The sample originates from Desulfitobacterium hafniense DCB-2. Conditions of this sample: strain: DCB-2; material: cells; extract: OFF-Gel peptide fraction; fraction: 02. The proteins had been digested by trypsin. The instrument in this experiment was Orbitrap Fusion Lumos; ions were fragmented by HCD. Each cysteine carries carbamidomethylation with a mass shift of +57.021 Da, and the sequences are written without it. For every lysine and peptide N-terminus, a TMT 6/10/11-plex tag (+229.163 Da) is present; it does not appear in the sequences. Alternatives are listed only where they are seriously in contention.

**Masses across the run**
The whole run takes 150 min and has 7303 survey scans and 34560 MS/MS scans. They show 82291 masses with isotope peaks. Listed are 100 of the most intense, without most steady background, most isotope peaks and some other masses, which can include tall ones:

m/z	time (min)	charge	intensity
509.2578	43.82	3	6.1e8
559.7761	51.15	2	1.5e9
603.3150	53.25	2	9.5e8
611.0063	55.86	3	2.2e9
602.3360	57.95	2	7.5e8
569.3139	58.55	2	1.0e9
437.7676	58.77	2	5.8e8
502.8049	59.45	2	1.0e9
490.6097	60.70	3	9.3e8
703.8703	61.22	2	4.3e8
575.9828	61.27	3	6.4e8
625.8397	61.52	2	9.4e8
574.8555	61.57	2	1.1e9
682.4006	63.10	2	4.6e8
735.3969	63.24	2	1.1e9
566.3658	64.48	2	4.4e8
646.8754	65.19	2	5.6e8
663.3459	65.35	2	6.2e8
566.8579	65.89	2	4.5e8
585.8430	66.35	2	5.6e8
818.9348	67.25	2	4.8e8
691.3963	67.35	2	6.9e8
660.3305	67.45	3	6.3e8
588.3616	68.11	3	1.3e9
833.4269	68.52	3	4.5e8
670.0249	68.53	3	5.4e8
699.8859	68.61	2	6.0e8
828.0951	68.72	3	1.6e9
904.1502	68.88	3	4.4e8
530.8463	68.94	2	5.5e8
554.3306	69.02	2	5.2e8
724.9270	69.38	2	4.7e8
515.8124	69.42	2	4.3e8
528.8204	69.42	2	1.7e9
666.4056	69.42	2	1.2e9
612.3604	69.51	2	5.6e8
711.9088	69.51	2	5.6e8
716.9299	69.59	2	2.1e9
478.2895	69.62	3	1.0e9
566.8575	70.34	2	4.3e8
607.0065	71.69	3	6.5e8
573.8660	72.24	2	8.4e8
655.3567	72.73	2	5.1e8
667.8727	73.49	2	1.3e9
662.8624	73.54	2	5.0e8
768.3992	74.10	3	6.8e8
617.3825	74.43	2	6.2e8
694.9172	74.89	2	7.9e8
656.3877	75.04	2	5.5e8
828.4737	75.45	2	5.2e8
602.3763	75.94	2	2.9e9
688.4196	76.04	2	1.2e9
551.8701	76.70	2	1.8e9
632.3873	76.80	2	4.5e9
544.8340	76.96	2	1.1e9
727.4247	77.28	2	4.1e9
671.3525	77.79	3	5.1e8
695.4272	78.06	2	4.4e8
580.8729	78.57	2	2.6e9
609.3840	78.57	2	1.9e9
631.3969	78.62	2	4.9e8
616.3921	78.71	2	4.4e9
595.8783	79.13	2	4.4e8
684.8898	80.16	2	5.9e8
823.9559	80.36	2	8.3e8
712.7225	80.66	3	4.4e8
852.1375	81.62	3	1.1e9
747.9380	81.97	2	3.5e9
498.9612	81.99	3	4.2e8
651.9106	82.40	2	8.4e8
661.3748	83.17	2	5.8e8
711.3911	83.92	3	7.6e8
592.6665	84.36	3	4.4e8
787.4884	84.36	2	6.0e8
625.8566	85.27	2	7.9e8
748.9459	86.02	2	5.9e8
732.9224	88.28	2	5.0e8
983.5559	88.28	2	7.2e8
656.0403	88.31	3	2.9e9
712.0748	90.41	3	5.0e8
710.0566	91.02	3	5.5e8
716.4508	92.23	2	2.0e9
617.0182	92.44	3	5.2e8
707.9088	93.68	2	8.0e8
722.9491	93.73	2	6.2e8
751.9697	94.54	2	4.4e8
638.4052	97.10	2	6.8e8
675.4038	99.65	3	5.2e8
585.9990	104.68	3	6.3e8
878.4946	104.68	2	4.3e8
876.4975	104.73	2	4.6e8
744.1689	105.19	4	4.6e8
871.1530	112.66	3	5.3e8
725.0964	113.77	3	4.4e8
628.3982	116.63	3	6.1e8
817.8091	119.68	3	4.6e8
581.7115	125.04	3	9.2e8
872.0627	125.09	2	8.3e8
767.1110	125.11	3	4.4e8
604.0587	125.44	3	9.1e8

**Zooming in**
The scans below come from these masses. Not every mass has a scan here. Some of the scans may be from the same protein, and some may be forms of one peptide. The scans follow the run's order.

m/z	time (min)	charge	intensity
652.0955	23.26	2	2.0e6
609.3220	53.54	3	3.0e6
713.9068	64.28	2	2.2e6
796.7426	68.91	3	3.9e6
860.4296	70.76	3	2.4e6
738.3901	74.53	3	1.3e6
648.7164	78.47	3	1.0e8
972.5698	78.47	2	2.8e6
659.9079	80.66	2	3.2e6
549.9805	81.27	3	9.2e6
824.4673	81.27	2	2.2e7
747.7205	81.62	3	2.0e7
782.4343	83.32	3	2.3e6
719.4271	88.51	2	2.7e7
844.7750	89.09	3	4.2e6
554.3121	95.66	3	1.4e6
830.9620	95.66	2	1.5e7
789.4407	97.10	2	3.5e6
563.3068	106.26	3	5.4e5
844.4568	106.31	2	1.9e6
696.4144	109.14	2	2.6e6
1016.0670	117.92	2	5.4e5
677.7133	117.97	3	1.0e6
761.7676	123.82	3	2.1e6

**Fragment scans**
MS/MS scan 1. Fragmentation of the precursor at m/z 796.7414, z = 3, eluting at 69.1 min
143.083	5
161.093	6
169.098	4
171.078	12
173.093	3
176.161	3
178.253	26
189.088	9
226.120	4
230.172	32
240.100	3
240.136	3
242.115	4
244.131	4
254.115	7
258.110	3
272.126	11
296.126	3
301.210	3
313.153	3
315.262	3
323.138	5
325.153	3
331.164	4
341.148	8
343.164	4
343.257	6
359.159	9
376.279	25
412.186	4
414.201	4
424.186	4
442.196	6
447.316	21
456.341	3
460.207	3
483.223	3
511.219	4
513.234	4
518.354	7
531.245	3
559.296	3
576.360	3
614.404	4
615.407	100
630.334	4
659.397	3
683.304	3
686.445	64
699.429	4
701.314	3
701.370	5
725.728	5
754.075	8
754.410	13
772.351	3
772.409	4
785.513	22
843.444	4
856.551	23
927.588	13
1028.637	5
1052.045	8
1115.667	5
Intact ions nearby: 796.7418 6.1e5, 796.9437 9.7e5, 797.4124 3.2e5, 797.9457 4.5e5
Leading candidate: ILNEM[Oxidation]RDQYEQM[Oxidation]AEK
Reliability: 0.45
From: Keratin, type I cytoskeletal 16 (KRT16, P08779, Homo sapiens) (or a close relative), a common contaminant, if the peptide is right
Peak annotations: 230.172 whole tag, 315.262 a1, 343.257 b1, 376.279 y1, 456.341 b2, 559.296 b7++, 576.360 y3, 659.397 y4-CH4SO, 699.429 b4

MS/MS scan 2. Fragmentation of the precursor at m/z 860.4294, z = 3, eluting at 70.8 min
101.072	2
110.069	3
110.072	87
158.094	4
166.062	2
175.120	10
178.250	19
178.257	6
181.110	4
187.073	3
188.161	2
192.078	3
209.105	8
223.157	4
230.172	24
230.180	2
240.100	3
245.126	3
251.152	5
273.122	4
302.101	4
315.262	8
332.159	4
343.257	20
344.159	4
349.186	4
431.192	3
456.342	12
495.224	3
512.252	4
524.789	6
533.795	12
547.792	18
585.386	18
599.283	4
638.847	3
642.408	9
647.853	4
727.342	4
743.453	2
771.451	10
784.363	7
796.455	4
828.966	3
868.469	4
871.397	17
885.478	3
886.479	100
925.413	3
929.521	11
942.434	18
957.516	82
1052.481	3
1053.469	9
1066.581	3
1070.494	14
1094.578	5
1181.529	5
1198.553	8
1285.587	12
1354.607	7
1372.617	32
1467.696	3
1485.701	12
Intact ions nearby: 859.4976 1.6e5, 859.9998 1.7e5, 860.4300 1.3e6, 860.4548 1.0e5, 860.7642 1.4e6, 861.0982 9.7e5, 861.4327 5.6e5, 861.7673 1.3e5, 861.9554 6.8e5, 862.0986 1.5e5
Leading candidate: LLEGEDAHLSSQQASGQSYSSR
Reliability: 0.99
From: Keratin, type I cytoskeletal 16 (KRT16, P08779, Homo sapiens) (or a close relative), a common contaminant
Peak annotations: 101.072 imm. Q, 110.072 imm. H, 158.094 y1-NH3, 175.120 y1, 181.110 int(AH-CO), 187.073 int(EG), 209.105 int(AH), 223.157 int(HL-CO), 230.172 whole tag, 245.126 y2-NH3, 251.152 int(HL), 273.122 int(SGQ), 302.101 int(GED), 315.262 a1, 332.159 y3-NH3, 343.257 b1, 344.159 int(SQQ), 349.186 y3, 431.192 int(SSQQ), 456.342 b2, 495.224 y4-NH3, 512.252 y4, 547.792 b8++, 585.386 b3, 599.283 y5, 638.847 b10-H2O++, 642.408 b4, 647.853 b10++, 727.342 y6, 743.453 a5, 771.451 b5, 784.363 y7, 868.469 b6-H2O, 871.397 y8, 886.479 b6, 925.413 y9-NH3, 929.521 a7, 942.434 y9, 957.516 b7, 1052.481 y10-H2O, 1053.469 y10-NH3, 1066.581 a8, 1070.494 y10, 1094.578 b8, 1181.529 y11-NH3, 1198.553 y11, 1285.587 y12, 1354.607 y13-H2O, 1372.617 y13, 1467.696 y14-H2O, 1485.701 y14

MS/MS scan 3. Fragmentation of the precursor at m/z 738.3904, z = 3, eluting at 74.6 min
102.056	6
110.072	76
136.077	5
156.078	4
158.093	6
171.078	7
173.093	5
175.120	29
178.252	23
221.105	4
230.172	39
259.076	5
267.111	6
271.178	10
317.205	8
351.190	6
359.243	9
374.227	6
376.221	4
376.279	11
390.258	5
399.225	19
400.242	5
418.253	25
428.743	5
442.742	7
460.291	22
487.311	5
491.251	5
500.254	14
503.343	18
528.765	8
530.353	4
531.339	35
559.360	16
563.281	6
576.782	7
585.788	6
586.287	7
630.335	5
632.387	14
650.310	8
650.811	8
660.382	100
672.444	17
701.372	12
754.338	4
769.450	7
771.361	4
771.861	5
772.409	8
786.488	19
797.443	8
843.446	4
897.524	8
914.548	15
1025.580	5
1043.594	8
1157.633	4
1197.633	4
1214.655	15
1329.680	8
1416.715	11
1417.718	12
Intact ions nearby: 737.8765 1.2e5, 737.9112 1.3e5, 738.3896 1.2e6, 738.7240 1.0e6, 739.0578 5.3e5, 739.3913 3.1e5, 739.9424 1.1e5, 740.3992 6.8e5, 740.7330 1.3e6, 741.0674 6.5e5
Leading candidate: STIEHSDGNEQNLVTALR
Reliability: 0.99
From: GCN5-related N-acetyltransferase (Dhaf_2458, B8FU72)
Peak annotations: 102.056 imm. E, 110.072 imm. H, 158.093 y1-NH3, 173.093 int(TA), 175.120 y1, 230.172 whole tag, 267.111 int(EH), 271.178 y2-NH3, 317.205 b1, 359.243 y3, 390.258 a2, 399.225 b5++, 400.242 b2-H2O, 418.253 b2, 442.742 b6++, 460.291 y4, 491.251 b7-H2O++, 500.254 b7++, 503.343 a3, 528.765 b8++, 531.339 b3, 559.360 y5, 576.782 b9-H2O++, 585.788 b9++, 586.287 b9++ isotope, 632.387 a4, 650.310 b10++, 650.811 b10++ isotope, 660.382 b4, 672.444 y6, 769.450 a5, 771.361 b12++, 771.861 b12++ isotope, 786.488 y7, 797.443 b5, 897.524 y8-NH3, 914.548 y8, 1025.580 y9-H2O, 1043.594 y9, 1157.633 y10, 1197.633 y11-NH3, 1214.655 y11, 1329.680 y12, 1416.715 y13, 1417.718 y13 isotope

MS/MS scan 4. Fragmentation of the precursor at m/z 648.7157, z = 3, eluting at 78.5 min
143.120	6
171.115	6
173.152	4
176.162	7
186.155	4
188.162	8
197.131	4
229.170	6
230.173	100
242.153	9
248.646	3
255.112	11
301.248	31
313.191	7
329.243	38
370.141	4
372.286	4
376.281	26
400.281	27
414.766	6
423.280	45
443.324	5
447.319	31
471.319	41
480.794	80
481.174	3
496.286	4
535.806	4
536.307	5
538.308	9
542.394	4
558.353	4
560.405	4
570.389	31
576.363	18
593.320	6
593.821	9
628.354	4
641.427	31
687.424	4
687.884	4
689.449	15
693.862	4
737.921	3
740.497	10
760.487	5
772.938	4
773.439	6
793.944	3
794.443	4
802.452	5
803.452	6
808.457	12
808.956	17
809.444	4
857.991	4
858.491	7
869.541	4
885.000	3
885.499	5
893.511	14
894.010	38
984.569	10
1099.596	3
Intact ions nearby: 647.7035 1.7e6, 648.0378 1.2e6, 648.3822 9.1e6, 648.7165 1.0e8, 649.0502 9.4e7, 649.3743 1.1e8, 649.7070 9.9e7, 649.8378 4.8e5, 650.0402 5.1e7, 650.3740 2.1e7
Leading candidate: VAAVAVEDDRLEAK
Reliability: 0.99
From: Pyridoxamine 5'-phosphate oxidase-related FMN-binding (Dhaf_2119, B8FS17)
Peak annotations: 143.120 int(AV-CO), 171.115 int(AV), 230.173 whole tag, 242.153 int(AAV), 301.248 a1, 313.191 int(AAVA), 329.243 b1, 372.286 a2, 376.281 y1, 400.281 b2, 414.766 y5-NH3++, 423.280 y5++, 443.324 a3, 447.319 y2, 471.319 b3, 480.794 y6++, 538.308 y7++, 542.394 a4, 558.353 y3-H2O, 570.389 b4, 576.363 y3, 593.821 y8-H2O++, 628.354 b10++, 641.427 b5, 687.884 y10++, 689.449 y4, 740.497 b6, 772.938 y12++, 773.439 y12++ isotope, 808.457 y13++, 808.956 y13++ isotope, 869.541 b7, 984.569 b8, 1099.596 b9

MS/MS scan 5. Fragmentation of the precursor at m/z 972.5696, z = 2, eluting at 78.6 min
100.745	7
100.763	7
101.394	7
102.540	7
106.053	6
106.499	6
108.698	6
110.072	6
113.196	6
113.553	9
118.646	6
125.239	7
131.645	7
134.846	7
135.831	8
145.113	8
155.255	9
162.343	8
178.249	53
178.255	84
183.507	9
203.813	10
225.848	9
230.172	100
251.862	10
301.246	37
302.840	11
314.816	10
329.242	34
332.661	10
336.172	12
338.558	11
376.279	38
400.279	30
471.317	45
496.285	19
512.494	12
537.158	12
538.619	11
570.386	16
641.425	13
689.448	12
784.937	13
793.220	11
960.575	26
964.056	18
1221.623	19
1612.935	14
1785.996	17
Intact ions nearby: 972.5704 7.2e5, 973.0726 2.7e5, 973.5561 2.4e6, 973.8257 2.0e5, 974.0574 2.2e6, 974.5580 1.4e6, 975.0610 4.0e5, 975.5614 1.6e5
Same neutral mass as scan 4, in a different charge state and at about the same time. Recurring here: scan 4's b1, b2, b3, b4, b5, y1 and y4.
Leading candidate: VAAVAVEDDRLEAK
Reliability: 0.99
From: Pyridoxamine 5'-phosphate oxidase-related FMN-binding (Dhaf_2119, B8FS17)
Peak annotations: 230.172 whole tag, 301.246 a1, 329.242 b1, 376.279 y1, 400.279 b2, 471.317 b3, 570.386 b4, 641.425 b5, 689.448 y4, 784.937 b13++, 960.575 y6, 964.056 p-NH3++

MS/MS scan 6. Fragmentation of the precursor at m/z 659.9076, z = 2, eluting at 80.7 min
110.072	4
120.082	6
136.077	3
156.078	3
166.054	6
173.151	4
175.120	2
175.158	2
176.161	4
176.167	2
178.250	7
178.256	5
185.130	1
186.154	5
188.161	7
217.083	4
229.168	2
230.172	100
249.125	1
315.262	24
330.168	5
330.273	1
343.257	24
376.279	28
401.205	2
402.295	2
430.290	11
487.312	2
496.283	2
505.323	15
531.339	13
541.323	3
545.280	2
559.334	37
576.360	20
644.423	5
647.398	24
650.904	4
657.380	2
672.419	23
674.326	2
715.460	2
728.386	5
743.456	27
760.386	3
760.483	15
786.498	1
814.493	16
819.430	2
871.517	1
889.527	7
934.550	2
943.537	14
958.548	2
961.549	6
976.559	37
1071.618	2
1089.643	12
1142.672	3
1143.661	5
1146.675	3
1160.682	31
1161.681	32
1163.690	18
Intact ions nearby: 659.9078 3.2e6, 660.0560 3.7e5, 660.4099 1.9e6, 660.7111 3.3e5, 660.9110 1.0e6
Leading candidate: SIELAAEK
Reliability: 0.65
Also possible: ISELAEAK, 0.10
Peak annotations for the leading candidate: 230.172 whole tag, 376.279 y1, 402.295 a2, 430.290 b2, 487.312 y2-H2O, 505.323 y2, 531.339 a3, 541.323 b3-H2O, 559.334 b3, 576.360 y3, 644.423 a4, 647.398 y4, 650.904 p-H2O++, 672.419 b4, 715.460 a5, 743.456 b5, 760.483 y5, 786.498 a6, 814.493 b6, 871.517 y6-H2O, 889.527 y6, 943.537 b7

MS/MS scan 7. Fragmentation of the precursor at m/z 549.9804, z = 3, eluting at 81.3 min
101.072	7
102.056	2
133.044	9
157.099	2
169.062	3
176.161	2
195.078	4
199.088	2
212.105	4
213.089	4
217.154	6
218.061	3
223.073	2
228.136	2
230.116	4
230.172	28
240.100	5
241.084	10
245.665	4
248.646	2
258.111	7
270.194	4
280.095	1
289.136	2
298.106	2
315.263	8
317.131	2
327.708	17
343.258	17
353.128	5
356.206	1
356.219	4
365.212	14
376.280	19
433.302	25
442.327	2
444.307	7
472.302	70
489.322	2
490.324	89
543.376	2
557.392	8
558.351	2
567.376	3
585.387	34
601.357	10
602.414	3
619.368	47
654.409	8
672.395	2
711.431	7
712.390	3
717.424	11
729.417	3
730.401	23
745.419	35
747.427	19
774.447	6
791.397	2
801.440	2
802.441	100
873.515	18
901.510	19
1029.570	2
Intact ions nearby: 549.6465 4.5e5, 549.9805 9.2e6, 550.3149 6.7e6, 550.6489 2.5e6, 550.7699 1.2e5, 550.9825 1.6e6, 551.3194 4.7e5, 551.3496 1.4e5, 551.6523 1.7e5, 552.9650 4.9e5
Leading candidate: IEICGVQEGGK
Reliability: 0.99
From: Pyridoxamine 5'-phosphate oxidase-related FMN-binding (Dhaf_2119, B8FS17)
Peak annotations: 101.072 imm. Q, 102.056 imm. E, 133.044 imm. C(cam), 157.099 int(GV), 217.154 y2++, 218.061 int(CG), 228.136 int(VQ), 230.116 int(QE-CO), 230.172 whole tag, 240.100 int(QE-H2O), 245.665 y3++, 258.111 int(QE), 315.263 a1, 317.131 int(CGV), 343.258 b1, 365.212 y5-H2O++, 376.280 y1, 433.302 y2, 444.307 a2, 472.302 b2, 490.324 y3, 557.392 a3, 567.376 b3-H2O, 585.387 b3, 601.357 y4-H2O, 619.368 y4, 717.424 a4, 729.417 y5-H2O, 730.401 y5-NH3, 745.419 b4, 747.427 y5, 774.447 a5, 802.441 b5, 873.515 a6, 901.510 b6, 1029.570 b7

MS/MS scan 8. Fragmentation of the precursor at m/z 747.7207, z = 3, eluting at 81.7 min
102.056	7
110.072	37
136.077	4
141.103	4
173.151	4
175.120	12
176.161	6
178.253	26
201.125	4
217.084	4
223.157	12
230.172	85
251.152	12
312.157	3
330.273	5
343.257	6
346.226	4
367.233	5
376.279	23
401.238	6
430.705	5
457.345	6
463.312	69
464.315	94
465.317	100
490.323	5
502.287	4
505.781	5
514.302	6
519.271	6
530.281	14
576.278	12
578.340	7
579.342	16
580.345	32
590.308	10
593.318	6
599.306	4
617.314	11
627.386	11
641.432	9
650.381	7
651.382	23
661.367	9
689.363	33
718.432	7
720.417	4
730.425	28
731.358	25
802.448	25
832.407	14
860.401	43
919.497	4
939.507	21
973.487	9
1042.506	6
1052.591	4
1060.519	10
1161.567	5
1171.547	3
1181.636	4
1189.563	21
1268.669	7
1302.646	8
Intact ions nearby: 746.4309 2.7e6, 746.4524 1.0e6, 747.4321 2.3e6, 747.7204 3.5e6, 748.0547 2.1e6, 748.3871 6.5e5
Leading candidate: GNESNEISEIHILANSER
Reliability: 0.99
From: Uncharacterized protein (Dhaf_0460, B8G204)
Peak annotations: 102.056 imm. E, 110.072 imm. H, 175.120 y1, 230.172 whole tag, 401.238 b2, 502.287 a3, 530.281 b3, 576.278 y5, 599.306 b4-H2O, 617.314 b4, 689.363 y6, 731.358 b5, 802.448 y7, 832.407 a6, 860.401 b6, 939.507 y8, 973.487 b7, 1042.506 b8-H2O, 1052.591 y9, 1060.519 b8, 1161.567 a9, 1171.547 b9-H2O, 1181.636 y10, 1189.563 b9, 1268.669 y11, 1302.646 b10

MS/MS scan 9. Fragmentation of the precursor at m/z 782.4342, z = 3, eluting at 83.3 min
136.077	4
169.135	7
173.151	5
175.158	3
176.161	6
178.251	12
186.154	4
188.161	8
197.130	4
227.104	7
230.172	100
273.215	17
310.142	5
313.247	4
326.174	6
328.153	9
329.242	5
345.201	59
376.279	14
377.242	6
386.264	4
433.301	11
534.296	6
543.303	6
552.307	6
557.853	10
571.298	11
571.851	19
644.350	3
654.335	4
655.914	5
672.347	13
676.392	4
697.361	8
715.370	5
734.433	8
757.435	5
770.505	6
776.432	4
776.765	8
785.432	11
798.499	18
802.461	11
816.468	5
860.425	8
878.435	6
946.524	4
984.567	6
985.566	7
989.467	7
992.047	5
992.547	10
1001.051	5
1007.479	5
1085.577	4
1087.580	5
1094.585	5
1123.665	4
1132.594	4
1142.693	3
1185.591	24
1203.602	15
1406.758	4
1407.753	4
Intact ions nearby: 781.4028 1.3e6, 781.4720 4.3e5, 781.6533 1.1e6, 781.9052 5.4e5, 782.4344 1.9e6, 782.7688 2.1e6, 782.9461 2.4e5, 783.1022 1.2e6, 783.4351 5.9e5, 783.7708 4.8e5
Leading candidate: unidentified

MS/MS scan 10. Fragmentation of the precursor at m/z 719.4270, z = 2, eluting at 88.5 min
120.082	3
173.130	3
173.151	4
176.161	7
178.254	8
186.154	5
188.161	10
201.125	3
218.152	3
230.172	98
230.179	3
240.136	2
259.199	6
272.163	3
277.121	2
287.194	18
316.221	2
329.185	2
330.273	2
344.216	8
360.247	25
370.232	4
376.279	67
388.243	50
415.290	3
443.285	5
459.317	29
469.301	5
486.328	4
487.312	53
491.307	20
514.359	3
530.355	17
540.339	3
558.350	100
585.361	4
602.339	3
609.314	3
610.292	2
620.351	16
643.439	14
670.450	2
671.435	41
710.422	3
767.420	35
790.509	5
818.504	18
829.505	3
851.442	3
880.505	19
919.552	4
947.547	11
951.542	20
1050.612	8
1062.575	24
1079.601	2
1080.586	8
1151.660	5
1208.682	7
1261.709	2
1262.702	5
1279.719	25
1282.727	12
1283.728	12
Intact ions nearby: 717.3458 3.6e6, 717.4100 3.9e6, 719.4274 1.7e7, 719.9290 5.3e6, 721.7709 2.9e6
Leading candidate: GTVAIFEDK
Reliability: 0.99
From: Pyridoxamine 5'-phosphate oxidase-related FMN-binding (Dhaf_2119, B8FS17)
Peak annotations: 120.082 imm. F, 173.130 int(TV-CO), 201.125 int(TV), 230.172 whole tag, 259.199 a1, 272.163 int(TVA), 277.121 int(FE), 287.194 b1, 360.247 a2, 370.232 b2-H2O, 376.279 y1, 388.243 b2, 459.317 a3, 469.301 b3-H2O, 487.312 b3, 491.307 y2, 530.355 a4, 540.339 b4-H2O, 558.350 b4, 602.339 y3-H2O, 620.351 y3, 643.439 a5, 671.435 b5, 710.422 p-H2O++, 767.420 y4, 790.509 a6, 818.504 b6, 880.505 y5, 919.552 a7, 947.547 b7, 951.542 y6, 1050.612 y7, 1062.575 b8, 1151.660 y8

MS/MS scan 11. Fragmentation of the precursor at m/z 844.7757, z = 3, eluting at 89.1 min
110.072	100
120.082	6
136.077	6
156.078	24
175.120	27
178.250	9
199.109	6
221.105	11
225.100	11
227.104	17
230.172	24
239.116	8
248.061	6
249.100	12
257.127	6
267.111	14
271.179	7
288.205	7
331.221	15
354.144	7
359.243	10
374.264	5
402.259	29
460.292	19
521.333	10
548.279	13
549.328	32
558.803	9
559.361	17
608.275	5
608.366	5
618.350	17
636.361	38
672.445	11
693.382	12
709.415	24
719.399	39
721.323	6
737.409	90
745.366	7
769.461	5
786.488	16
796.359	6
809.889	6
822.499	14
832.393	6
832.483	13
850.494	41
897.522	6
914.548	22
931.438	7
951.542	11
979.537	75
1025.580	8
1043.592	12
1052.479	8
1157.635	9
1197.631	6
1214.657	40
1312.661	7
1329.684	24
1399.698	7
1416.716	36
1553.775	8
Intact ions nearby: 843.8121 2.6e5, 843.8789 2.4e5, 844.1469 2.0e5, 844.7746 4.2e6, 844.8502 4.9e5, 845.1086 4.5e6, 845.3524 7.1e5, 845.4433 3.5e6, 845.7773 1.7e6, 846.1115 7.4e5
Relative to scan 3, the neutral mass is about 319.16 Da heavier. Recurring here: scan 3's y6, y7, y8, y9, y10, y11, y12 and y13. Moved by the same mass, divided by the ion's charge: scan 3's b1 to 636.361 (b4 here), b2 to 737.409 (b5 here), b3 to 850.494 (b6 here), b4 to 979.537 (b7 here), b5++ to 558.803 (b8++ here).
Leading candidate: TAFSTIEHSDGNEQNLVTALR
Reliability: 0.99
From: GCN5-related N-acetyltransferase (Dhaf_2458, B8FU72)
Peak annotations: 110.072 imm. H, 120.082 imm. F, 175.120 y1, 225.100 int(HS), 230.172 whole tag, 239.116 int(EH-CO), 249.100 int(EH-H2O), 267.111 int(EH), 271.179 y2-NH3, 288.205 y2, 331.221 b1, 354.144 int(EHS), 359.243 y3, 374.264 a2, 402.259 b2, 460.292 y4, 521.333 a3, 549.328 b3, 558.803 b8++, 559.361 y5, 608.366 a4, 618.350 b4-H2O, 636.361 b4, 672.445 y6, 709.415 a5, 719.399 b5-H2O, 737.409 b5, 745.366 b12++, 769.461 y7-NH3, 786.488 y7, 809.889 b13++, 822.499 a6, 832.483 b6-H2O, 850.494 b6, 897.522 y8-NH3, 914.548 y8, 951.542 a7, 979.537 b7, 1025.580 y9-H2O, 1043.592 y9, 1157.635 y10, 1197.631 y11-NH3, 1214.657 y11, 1312.661 y12-NH3, 1329.684 y12, 1399.698 y13-NH3, 1416.716 y13, 1553.775 y14

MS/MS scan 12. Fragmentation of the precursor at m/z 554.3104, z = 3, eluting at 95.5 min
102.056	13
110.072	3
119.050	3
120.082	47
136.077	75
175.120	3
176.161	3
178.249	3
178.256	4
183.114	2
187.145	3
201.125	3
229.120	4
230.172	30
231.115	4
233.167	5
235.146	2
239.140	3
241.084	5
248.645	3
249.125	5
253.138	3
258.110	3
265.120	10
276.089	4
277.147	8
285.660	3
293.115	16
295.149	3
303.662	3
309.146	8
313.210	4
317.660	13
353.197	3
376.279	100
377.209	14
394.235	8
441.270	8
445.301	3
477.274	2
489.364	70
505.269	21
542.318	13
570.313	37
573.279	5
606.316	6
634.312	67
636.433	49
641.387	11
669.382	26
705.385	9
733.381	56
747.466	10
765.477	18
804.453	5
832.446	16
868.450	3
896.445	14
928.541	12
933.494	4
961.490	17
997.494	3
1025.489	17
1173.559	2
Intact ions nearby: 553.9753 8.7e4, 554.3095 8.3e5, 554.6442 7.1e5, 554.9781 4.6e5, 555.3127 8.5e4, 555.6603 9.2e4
Leading candidate: M[Oxidation]QEVYEFLK
Reliability: 0.99
From: Pyridoxamine 5'-phosphate oxidase-related FMN-binding (Dhaf_2119, B8FS17)
Peak annotations: 102.056 imm. E, 120.082 imm. F, 136.077 imm. Y, 201.125 int(EV-CO), 229.120 int(EV), 230.172 whole tag, 258.110 int(QE), 265.120 int(YE-CO), 293.115 int(YE), 376.279 y1, 377.209 b1, 441.270 b2-CH4SO, 477.274 a2, 489.364 y2, 505.269 b2, 570.313 y7-NH3++, 606.316 a3, 634.312 b3, 636.433 y3, 669.382 b4-CH4SO, 705.385 a4, 733.381 b4, 747.466 y4-H2O, 765.477 y4, 832.446 b5-CH4SO, 868.450 a5, 896.445 b5, 928.541 y5, 961.490 b6-CH4SO, 997.494 a6, 1025.489 b6

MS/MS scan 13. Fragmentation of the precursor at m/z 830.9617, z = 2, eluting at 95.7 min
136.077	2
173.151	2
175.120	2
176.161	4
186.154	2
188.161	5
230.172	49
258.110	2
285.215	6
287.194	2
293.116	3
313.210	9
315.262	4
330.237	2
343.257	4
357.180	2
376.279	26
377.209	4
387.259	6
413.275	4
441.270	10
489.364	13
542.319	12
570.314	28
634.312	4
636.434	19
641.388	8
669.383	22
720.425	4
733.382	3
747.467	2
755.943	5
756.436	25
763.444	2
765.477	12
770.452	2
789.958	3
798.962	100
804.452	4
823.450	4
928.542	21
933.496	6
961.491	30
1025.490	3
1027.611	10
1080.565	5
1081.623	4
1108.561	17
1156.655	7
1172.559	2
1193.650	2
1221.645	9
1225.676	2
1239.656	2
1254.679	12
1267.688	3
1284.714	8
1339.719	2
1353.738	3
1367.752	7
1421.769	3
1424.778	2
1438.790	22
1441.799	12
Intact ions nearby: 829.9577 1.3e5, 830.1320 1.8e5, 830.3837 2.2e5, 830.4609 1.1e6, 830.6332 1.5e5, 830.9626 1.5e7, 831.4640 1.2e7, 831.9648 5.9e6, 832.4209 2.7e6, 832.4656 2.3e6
The same neutral mass as scan 12, in a different charge state and at about the same time. Shared peaks include that scan's b3, b4, b6, y1, y2, y3, y4 and y5.
Leading candidate: M[Oxidation]QEVYEFLK
Reliability: 0.99
From: Pyridoxamine 5'-phosphate oxidase-related FMN-binding (Dhaf_2119, B8FS17)
Peak annotations: 136.077 imm. Y, 230.172 whole tag, 357.180 int(QEV), 376.279 y1, 377.209 b1, 441.270 b2-CH4SO, 489.364 y2, 570.314 y7-NH3++, 634.312 b3, 636.434 y3, 669.383 b4-CH4SO, 733.382 b4, 747.467 y4-H2O, 765.477 y4, 798.962 p-CH4SO++, 928.542 y5, 961.491 b6-CH4SO, 1025.490 b6, 1027.611 y6, 1108.561 b7-CH4SO, 1156.655 y7, 1172.559 b7, 1221.645 b8-CH4SO, 1267.688 y8-NH3, 1284.714 y8

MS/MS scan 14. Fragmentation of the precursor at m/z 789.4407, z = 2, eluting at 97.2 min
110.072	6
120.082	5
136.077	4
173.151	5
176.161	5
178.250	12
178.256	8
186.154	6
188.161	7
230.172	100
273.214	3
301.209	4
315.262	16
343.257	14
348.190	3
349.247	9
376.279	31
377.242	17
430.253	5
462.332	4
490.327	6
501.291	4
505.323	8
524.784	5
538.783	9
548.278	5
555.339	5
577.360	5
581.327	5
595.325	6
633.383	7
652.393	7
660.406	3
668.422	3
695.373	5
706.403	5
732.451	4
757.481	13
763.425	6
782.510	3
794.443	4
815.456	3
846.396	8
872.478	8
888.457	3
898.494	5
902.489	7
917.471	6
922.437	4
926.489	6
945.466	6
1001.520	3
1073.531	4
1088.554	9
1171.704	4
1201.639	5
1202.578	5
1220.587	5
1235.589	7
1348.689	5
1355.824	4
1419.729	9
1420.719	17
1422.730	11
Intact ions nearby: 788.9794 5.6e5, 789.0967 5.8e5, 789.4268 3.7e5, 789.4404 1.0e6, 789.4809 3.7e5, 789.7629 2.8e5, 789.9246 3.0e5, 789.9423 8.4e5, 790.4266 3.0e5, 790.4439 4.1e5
Leading candidate: FISEGYFEK
Reliability: 0.99
From: Transcriptional regulator, GntR family with aminotransferase domain (Dhaf_1076, B8FZR2)
Peak annotations: 120.082 imm. F, 136.077 imm. Y, 230.172 whole tag, 349.247 a1, 376.279 y1, 377.242 b1, 462.332 a2, 490.327 b2, 505.323 y2, 577.360 b3, 652.393 y3, 706.403 b4, 763.425 b5, 815.456 y4, 872.478 y5, 898.494 a6, 926.489 b6, 1001.520 y6, 1088.554 y7, 1201.639 y8

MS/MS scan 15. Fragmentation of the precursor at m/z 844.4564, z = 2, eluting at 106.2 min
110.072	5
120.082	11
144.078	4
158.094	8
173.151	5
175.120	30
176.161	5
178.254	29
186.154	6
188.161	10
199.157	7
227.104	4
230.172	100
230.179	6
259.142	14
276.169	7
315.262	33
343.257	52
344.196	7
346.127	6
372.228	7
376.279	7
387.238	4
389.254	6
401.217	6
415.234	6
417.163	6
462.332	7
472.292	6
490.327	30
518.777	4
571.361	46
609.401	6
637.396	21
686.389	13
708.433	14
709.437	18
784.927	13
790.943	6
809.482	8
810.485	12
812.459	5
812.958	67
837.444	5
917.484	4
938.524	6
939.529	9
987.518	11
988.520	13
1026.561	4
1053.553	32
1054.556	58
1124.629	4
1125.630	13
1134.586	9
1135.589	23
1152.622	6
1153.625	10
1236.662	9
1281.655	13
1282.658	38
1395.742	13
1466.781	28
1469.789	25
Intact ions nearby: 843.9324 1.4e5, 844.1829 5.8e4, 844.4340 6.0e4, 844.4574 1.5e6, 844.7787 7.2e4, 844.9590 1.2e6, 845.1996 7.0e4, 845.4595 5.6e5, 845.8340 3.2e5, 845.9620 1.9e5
Leading candidate: LFFATEDVM[Oxidation]ITR
Reliability: 0.99
From: Uncharacterized protein (Dhaf_0460, B8G204)
Peak annotations: 120.082 imm. F, 158.094 y1-NH3, 175.120 y1, 230.172 whole tag, 259.142 y2-NH3, 276.169 y2, 315.262 a1, 343.257 b1, 346.127 int(TED), 372.228 y3-NH3, 389.254 y3, 417.163 int(ATED), 462.332 a2, 472.292 y4-CH4SO, 490.327 b2, 571.361 y5-CH4SO, 609.401 a3, 637.396 b3, 686.389 y6-CH4SO, 708.433 b4, 809.482 b5, 812.459 p-CH4SO++, 938.524 b6, 987.518 y9-CH4SO, 988.520 y9-CH4SO isotope, 1053.553 b7, 1124.629 a8, 1134.586 y10-CH4SO, 1152.622 b8, 1281.655 b9-H2O

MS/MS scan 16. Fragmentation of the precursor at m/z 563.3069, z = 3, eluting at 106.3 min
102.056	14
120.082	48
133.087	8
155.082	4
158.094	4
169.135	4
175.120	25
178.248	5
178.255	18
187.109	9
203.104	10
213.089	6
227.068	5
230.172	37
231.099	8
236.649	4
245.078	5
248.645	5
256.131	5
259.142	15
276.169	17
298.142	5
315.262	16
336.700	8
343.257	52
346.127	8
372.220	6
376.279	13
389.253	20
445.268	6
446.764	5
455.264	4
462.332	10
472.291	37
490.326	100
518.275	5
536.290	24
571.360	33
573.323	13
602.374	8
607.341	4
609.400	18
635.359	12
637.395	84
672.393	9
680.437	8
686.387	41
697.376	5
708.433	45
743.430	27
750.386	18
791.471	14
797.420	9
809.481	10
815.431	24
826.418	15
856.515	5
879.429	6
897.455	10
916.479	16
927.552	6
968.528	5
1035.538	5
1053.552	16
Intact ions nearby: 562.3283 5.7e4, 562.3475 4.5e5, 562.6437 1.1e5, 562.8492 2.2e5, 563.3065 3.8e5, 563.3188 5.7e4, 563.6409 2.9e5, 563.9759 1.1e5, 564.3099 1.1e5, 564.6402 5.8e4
Same neutral mass as scan 15, in a different charge state and at about the same time. The peaks in common include that scan's b2, b3, b4, b5, b7, y1, y2 and y3.
Leading candidate: LFFATEDVM[Oxidation]ITR
Reliability: 0.99
From: Uncharacterized protein (Dhaf_0460, B8G204)
Peak annotations: 102.056 imm. E, 120.082 imm. F, 158.094 y1-NH3, 175.120 y1, 203.104 int(TE-CO), 213.089 int(TE-H2O), 227.068 int(ED-H2O), 230.172 whole tag, 231.099 int(TE), 245.078 int(ED), 259.142 y2-NH3, 276.169 y2, 315.262 a1, 343.257 b1, 346.127 int(TED), 389.253 y3, 462.332 a2, 472.291 y4-CH4SO, 490.326 b2, 518.275 y4-H2O, 536.290 y4, 571.360 y5-CH4SO, 609.400 a3, 635.359 y5, 637.395 b3, 680.437 a4, 686.387 y6-CH4SO, 708.433 b4, 750.386 y6, 791.471 b5-H2O, 809.481 b5, 815.431 y7-CH4SO, 879.429 y7, 916.479 y8-CH4SO, 1035.538 b7-H2O, 1053.552 b7

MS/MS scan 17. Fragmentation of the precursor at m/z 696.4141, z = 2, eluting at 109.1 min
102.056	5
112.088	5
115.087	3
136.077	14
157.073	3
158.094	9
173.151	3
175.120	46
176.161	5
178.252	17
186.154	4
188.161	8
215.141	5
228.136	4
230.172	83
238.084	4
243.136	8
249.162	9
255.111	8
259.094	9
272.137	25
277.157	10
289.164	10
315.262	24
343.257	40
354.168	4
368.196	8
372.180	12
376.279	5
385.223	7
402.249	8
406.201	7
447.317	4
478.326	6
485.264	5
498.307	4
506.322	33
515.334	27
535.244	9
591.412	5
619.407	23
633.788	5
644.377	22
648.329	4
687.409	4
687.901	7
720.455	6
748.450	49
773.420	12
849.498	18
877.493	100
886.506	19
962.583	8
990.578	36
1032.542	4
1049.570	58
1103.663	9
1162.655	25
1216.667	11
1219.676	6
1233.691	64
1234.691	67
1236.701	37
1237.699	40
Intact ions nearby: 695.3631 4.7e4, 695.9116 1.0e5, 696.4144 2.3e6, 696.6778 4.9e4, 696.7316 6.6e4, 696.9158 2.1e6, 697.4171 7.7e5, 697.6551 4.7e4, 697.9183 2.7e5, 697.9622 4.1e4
Leading candidate: LYLEEILNR
Reliability: 0.99
From: DNA polymerase beta domain protein region (Dhaf_1803, B8FQF8)
Peak annotations: 102.056 imm. E, 112.088 imm. R-NH3, 136.077 imm. Y, 158.094 y1-NH3, 175.120 y1, 215.141 int(LE-CO), 228.136 int(LN), 230.172 whole tag, 243.136 int(LE), 249.162 int(YL-CO), 259.094 int(EE), 272.137 y2-NH3, 277.157 int(YL), 289.164 y2, 315.262 a1, 343.257 b1, 354.168 int(LEE-H2O), 372.180 int(LEE), 385.223 y3-NH3, 402.249 y3, 406.201 int(YLE), 478.326 a2, 485.264 int(LEEI), 498.307 y4-NH3, 506.322 b2, 515.334 y4, 535.244 int(YLEE), 591.412 a3, 619.407 b3, 644.377 y5, 687.409 p-H2O++, 687.901 p-NH3++, 720.455 a4, 748.450 b4, 773.420 y6, 849.498 a5, 877.493 b5, 886.506 y7, 962.583 a6, 990.578 b6, 1032.542 y8-NH3, 1049.570 y8, 1103.663 b7

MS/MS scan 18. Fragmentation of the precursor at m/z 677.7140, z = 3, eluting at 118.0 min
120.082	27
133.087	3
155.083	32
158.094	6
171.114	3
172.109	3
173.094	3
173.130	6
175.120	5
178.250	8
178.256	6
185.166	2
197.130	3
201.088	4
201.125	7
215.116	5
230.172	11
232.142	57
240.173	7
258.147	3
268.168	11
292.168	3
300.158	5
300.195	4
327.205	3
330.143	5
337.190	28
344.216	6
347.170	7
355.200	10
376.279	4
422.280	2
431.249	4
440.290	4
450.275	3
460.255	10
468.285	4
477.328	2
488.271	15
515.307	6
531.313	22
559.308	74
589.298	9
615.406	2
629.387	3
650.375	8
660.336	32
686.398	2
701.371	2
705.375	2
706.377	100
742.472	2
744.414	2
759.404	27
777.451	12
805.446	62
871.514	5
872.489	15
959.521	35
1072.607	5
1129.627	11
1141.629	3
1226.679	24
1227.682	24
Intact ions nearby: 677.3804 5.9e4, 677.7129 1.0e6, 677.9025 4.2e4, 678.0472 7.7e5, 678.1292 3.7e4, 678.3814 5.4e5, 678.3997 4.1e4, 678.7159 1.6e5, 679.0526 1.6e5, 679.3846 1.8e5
Leading candidate: NSGAFVPGLSLVAEIDGR
Reliability: 0.99
From: GCN5-related N-acetyltransferase (Dhaf_2458, B8FU72)
Peak annotations: 120.082 imm. F, 155.083 int(PG), 158.094 y1-NH3, 171.114 int(GL), 173.094 int(AE-CO), 173.130 int(LS-CO), 175.120 y1, 197.130 int(VP), 201.088 int(AE), 201.125 int(LS), 215.116 y2-NH3, 230.172 whole tag, 232.142 y2, 258.147 int(GLS), 268.168 int(PGL), 300.158 int(VAE), 300.195 int(SLV), 330.143 y3-NH3, 344.216 b1, 347.170 y3, 355.200 int(PGLS), 431.249 b2, 460.255 y4, 468.285 int(PGLSL), 488.271 b3, 531.313 a4, 559.308 b4, 589.298 y5, 660.336 y6, 706.377 b5, 759.404 y7, 777.451 a6, 805.446 b6, 872.489 y8, 959.521 b8, 1072.607 b9, 1129.627 y11, 1141.629 b10-H2O, 1226.679 y12, 1227.682 y12 isotope

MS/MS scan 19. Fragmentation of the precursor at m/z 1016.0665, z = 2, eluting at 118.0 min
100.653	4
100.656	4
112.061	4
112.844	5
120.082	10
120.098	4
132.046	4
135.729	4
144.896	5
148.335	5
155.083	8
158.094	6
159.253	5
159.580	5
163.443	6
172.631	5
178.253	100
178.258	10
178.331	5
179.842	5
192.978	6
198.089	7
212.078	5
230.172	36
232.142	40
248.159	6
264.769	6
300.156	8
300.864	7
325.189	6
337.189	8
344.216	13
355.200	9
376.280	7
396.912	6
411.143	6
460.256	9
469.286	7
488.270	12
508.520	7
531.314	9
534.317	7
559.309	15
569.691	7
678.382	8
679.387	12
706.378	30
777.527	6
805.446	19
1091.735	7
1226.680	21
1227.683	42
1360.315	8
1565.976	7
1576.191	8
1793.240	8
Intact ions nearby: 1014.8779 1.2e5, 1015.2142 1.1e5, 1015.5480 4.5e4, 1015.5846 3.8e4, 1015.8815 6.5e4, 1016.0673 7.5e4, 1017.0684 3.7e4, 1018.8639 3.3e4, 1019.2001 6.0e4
Same neutral mass as scan 18, in a different charge state and at about the same time. Recurring here: scan 18's b1, b3, b4, b5, b6, y2, y4 and y12.
Leading candidate: NSGAFVPGLSLVAEIDGR
Reliability: 0.90
From: GCN5-related N-acetyltransferase (Dhaf_2458, B8FU72)
Peak annotations: 120.082 imm. F, 158.094 y1-NH3, 230.172 whole tag, 232.142 y2, 300.156 int(VAE), 344.216 b1, 355.200 int(PGLS), 460.256 y4, 488.270 b3, 531.314 a4, 559.309 b4, 678.382 a5, 706.378 b5, 805.446 b6, 1226.680 y12

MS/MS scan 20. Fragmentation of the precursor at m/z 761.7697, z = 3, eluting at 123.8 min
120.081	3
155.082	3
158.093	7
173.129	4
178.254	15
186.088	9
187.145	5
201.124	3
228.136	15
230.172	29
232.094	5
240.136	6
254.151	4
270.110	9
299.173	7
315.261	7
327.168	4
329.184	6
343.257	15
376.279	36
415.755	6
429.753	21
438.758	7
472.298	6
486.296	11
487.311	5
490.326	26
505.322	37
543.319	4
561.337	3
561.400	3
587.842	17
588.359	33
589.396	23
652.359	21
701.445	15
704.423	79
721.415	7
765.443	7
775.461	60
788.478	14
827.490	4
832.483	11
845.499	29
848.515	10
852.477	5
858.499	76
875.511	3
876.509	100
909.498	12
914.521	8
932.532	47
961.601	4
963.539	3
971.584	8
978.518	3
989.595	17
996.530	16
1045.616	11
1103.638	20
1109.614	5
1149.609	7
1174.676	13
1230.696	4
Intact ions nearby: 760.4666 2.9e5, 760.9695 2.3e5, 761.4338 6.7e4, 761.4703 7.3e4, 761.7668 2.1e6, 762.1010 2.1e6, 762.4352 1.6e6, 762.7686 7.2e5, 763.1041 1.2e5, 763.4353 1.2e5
Leading candidate: LFVDATINALSGSLM[Oxidation]EK
Reliability: 0.99
From: Uncharacterized protein (Dhaf_0460, B8G204)
Peak annotations: 120.081 imm. F, 158.093 int(NA-CO), 173.129 int(LS-CO), 186.088 int(NA), 201.124 int(LS), 228.136 int(IN), 230.172 whole tag, 232.094 int(SGS), 299.173 int(INA), 315.261 a1, 329.184 int(TIN), 343.257 b1, 376.279 y1, 487.311 y2-H2O, 490.326 b2, 505.322 y2, 561.400 a3, 588.359 y3-CH4SO, 589.396 b3, 652.359 y3, 701.445 y4-CH4SO, 704.423 b4, 765.443 y4, 775.461 b5, 788.478 y5-CH4SO, 845.499 y6-CH4SO, 848.515 a6, 852.477 y5, 858.499 b6-H2O, 876.509 b6, 909.498 y6, 932.532 y7-CH4SO, 961.601 a7, 971.584 b7-H2O, 978.518 y7-H2O, 989.595 b7, 996.530 y7, 1045.616 y8-CH4SO, 1103.638 b8, 1109.614 y8, 1174.676 b9, 1230.696 y10-CH4SO

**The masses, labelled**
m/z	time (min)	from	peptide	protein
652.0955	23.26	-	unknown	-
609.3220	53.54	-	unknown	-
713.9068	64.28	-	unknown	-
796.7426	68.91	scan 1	ILNEM[Oxidation]RDQYEQM[Oxidation]AEK (only a guess)	KRT16 of Homo sapiens (or a close relative), a contaminant, if the peptide is right
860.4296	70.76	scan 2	LLEGEDAHLSSQQASGQSYSSR	KRT16 of Homo sapiens (or a close relative), a contaminant
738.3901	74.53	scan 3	STIEHSDGNEQNLVTALR	GCN5-related N-acetyltransferase (B8FU72)
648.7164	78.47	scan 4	VAAVAVEDDRLEAK	Pyridoxamine 5'-phosphate oxidase-related FMN-binding (B8FS17)
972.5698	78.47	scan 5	VAAVAVEDDRLEAK	Pyridoxamine 5'-phosphate oxidase-related FMN-binding (B8FS17)
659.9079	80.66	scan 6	SIELAAEK (uncertain)	-
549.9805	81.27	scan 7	IEICGVQEGGK	Pyridoxamine 5'-phosphate oxidase-related FMN-binding (B8FS17)
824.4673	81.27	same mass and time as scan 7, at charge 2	IEICGVQEGGK	Pyridoxamine 5'-phosphate oxidase-related FMN-binding (B8FS17)
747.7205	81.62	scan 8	GNESNEISEIHILANSER	Uncharacterized protein (B8G204)
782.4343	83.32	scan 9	unknown	-
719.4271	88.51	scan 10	GTVAIFEDK	Pyridoxamine 5'-phosphate oxidase-related FMN-binding (B8FS17)
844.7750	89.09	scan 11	TAFSTIEHSDGNEQNLVTALR	GCN5-related N-acetyltransferase (B8FU72)
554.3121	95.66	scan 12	M[Oxidation]QEVYEFLK	Pyridoxamine 5'-phosphate oxidase-related FMN-binding (B8FS17)
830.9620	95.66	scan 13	M[Oxidation]QEVYEFLK	Pyridoxamine 5'-phosphate oxidase-related FMN-binding (B8FS17)
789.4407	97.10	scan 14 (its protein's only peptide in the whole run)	FISEGYFEK	Transcriptional regulator, GntR family with aminotransferase domain (B8FZR2) (rests on one peptide)
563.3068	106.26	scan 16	LFFATEDVM[Oxidation]ITR	Uncharacterized protein (B8G204)
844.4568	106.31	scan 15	LFFATEDVM[Oxidation]ITR	Uncharacterized protein (B8G204)
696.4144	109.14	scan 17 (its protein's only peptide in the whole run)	LYLEEILNR	DNA polymerase beta domain protein region (B8FQF8) (rests on one peptide)
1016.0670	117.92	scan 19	NSGAFVPGLSLVAEIDGR	GCN5-related N-acetyltransferase (B8FU72)
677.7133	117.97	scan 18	NSGAFVPGLSLVAEIDGR	GCN5-related N-acetyltransferase (B8FU72)
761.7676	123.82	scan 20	LFVDATINALSGSLM[Oxidation]EK	Uncharacterized protein (B8G204)

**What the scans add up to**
- Scans 3, 11, 18 and 19: 3 peptides of GCN5-related N-acetyltransferase (Dhaf_2458, B8FU72). These scans cover residues 20-58 of its 169 residues.
- Scans 4, 5, 7, 10, 12 and 13: 4 peptides of Pyridoxamine 5'-phosphate oxidase-related FMN-binding (Dhaf_2119, B8FS17). These scans cover residues 1-9, 30-38, 59-69 and 73-86 of its 131 residues.
- Scans 8, 15, 16 and 20: 3 peptides of Uncharacterized protein (Dhaf_0460, B8G204). These scans cover residues 27-44 and 140-168 of its 219 residues.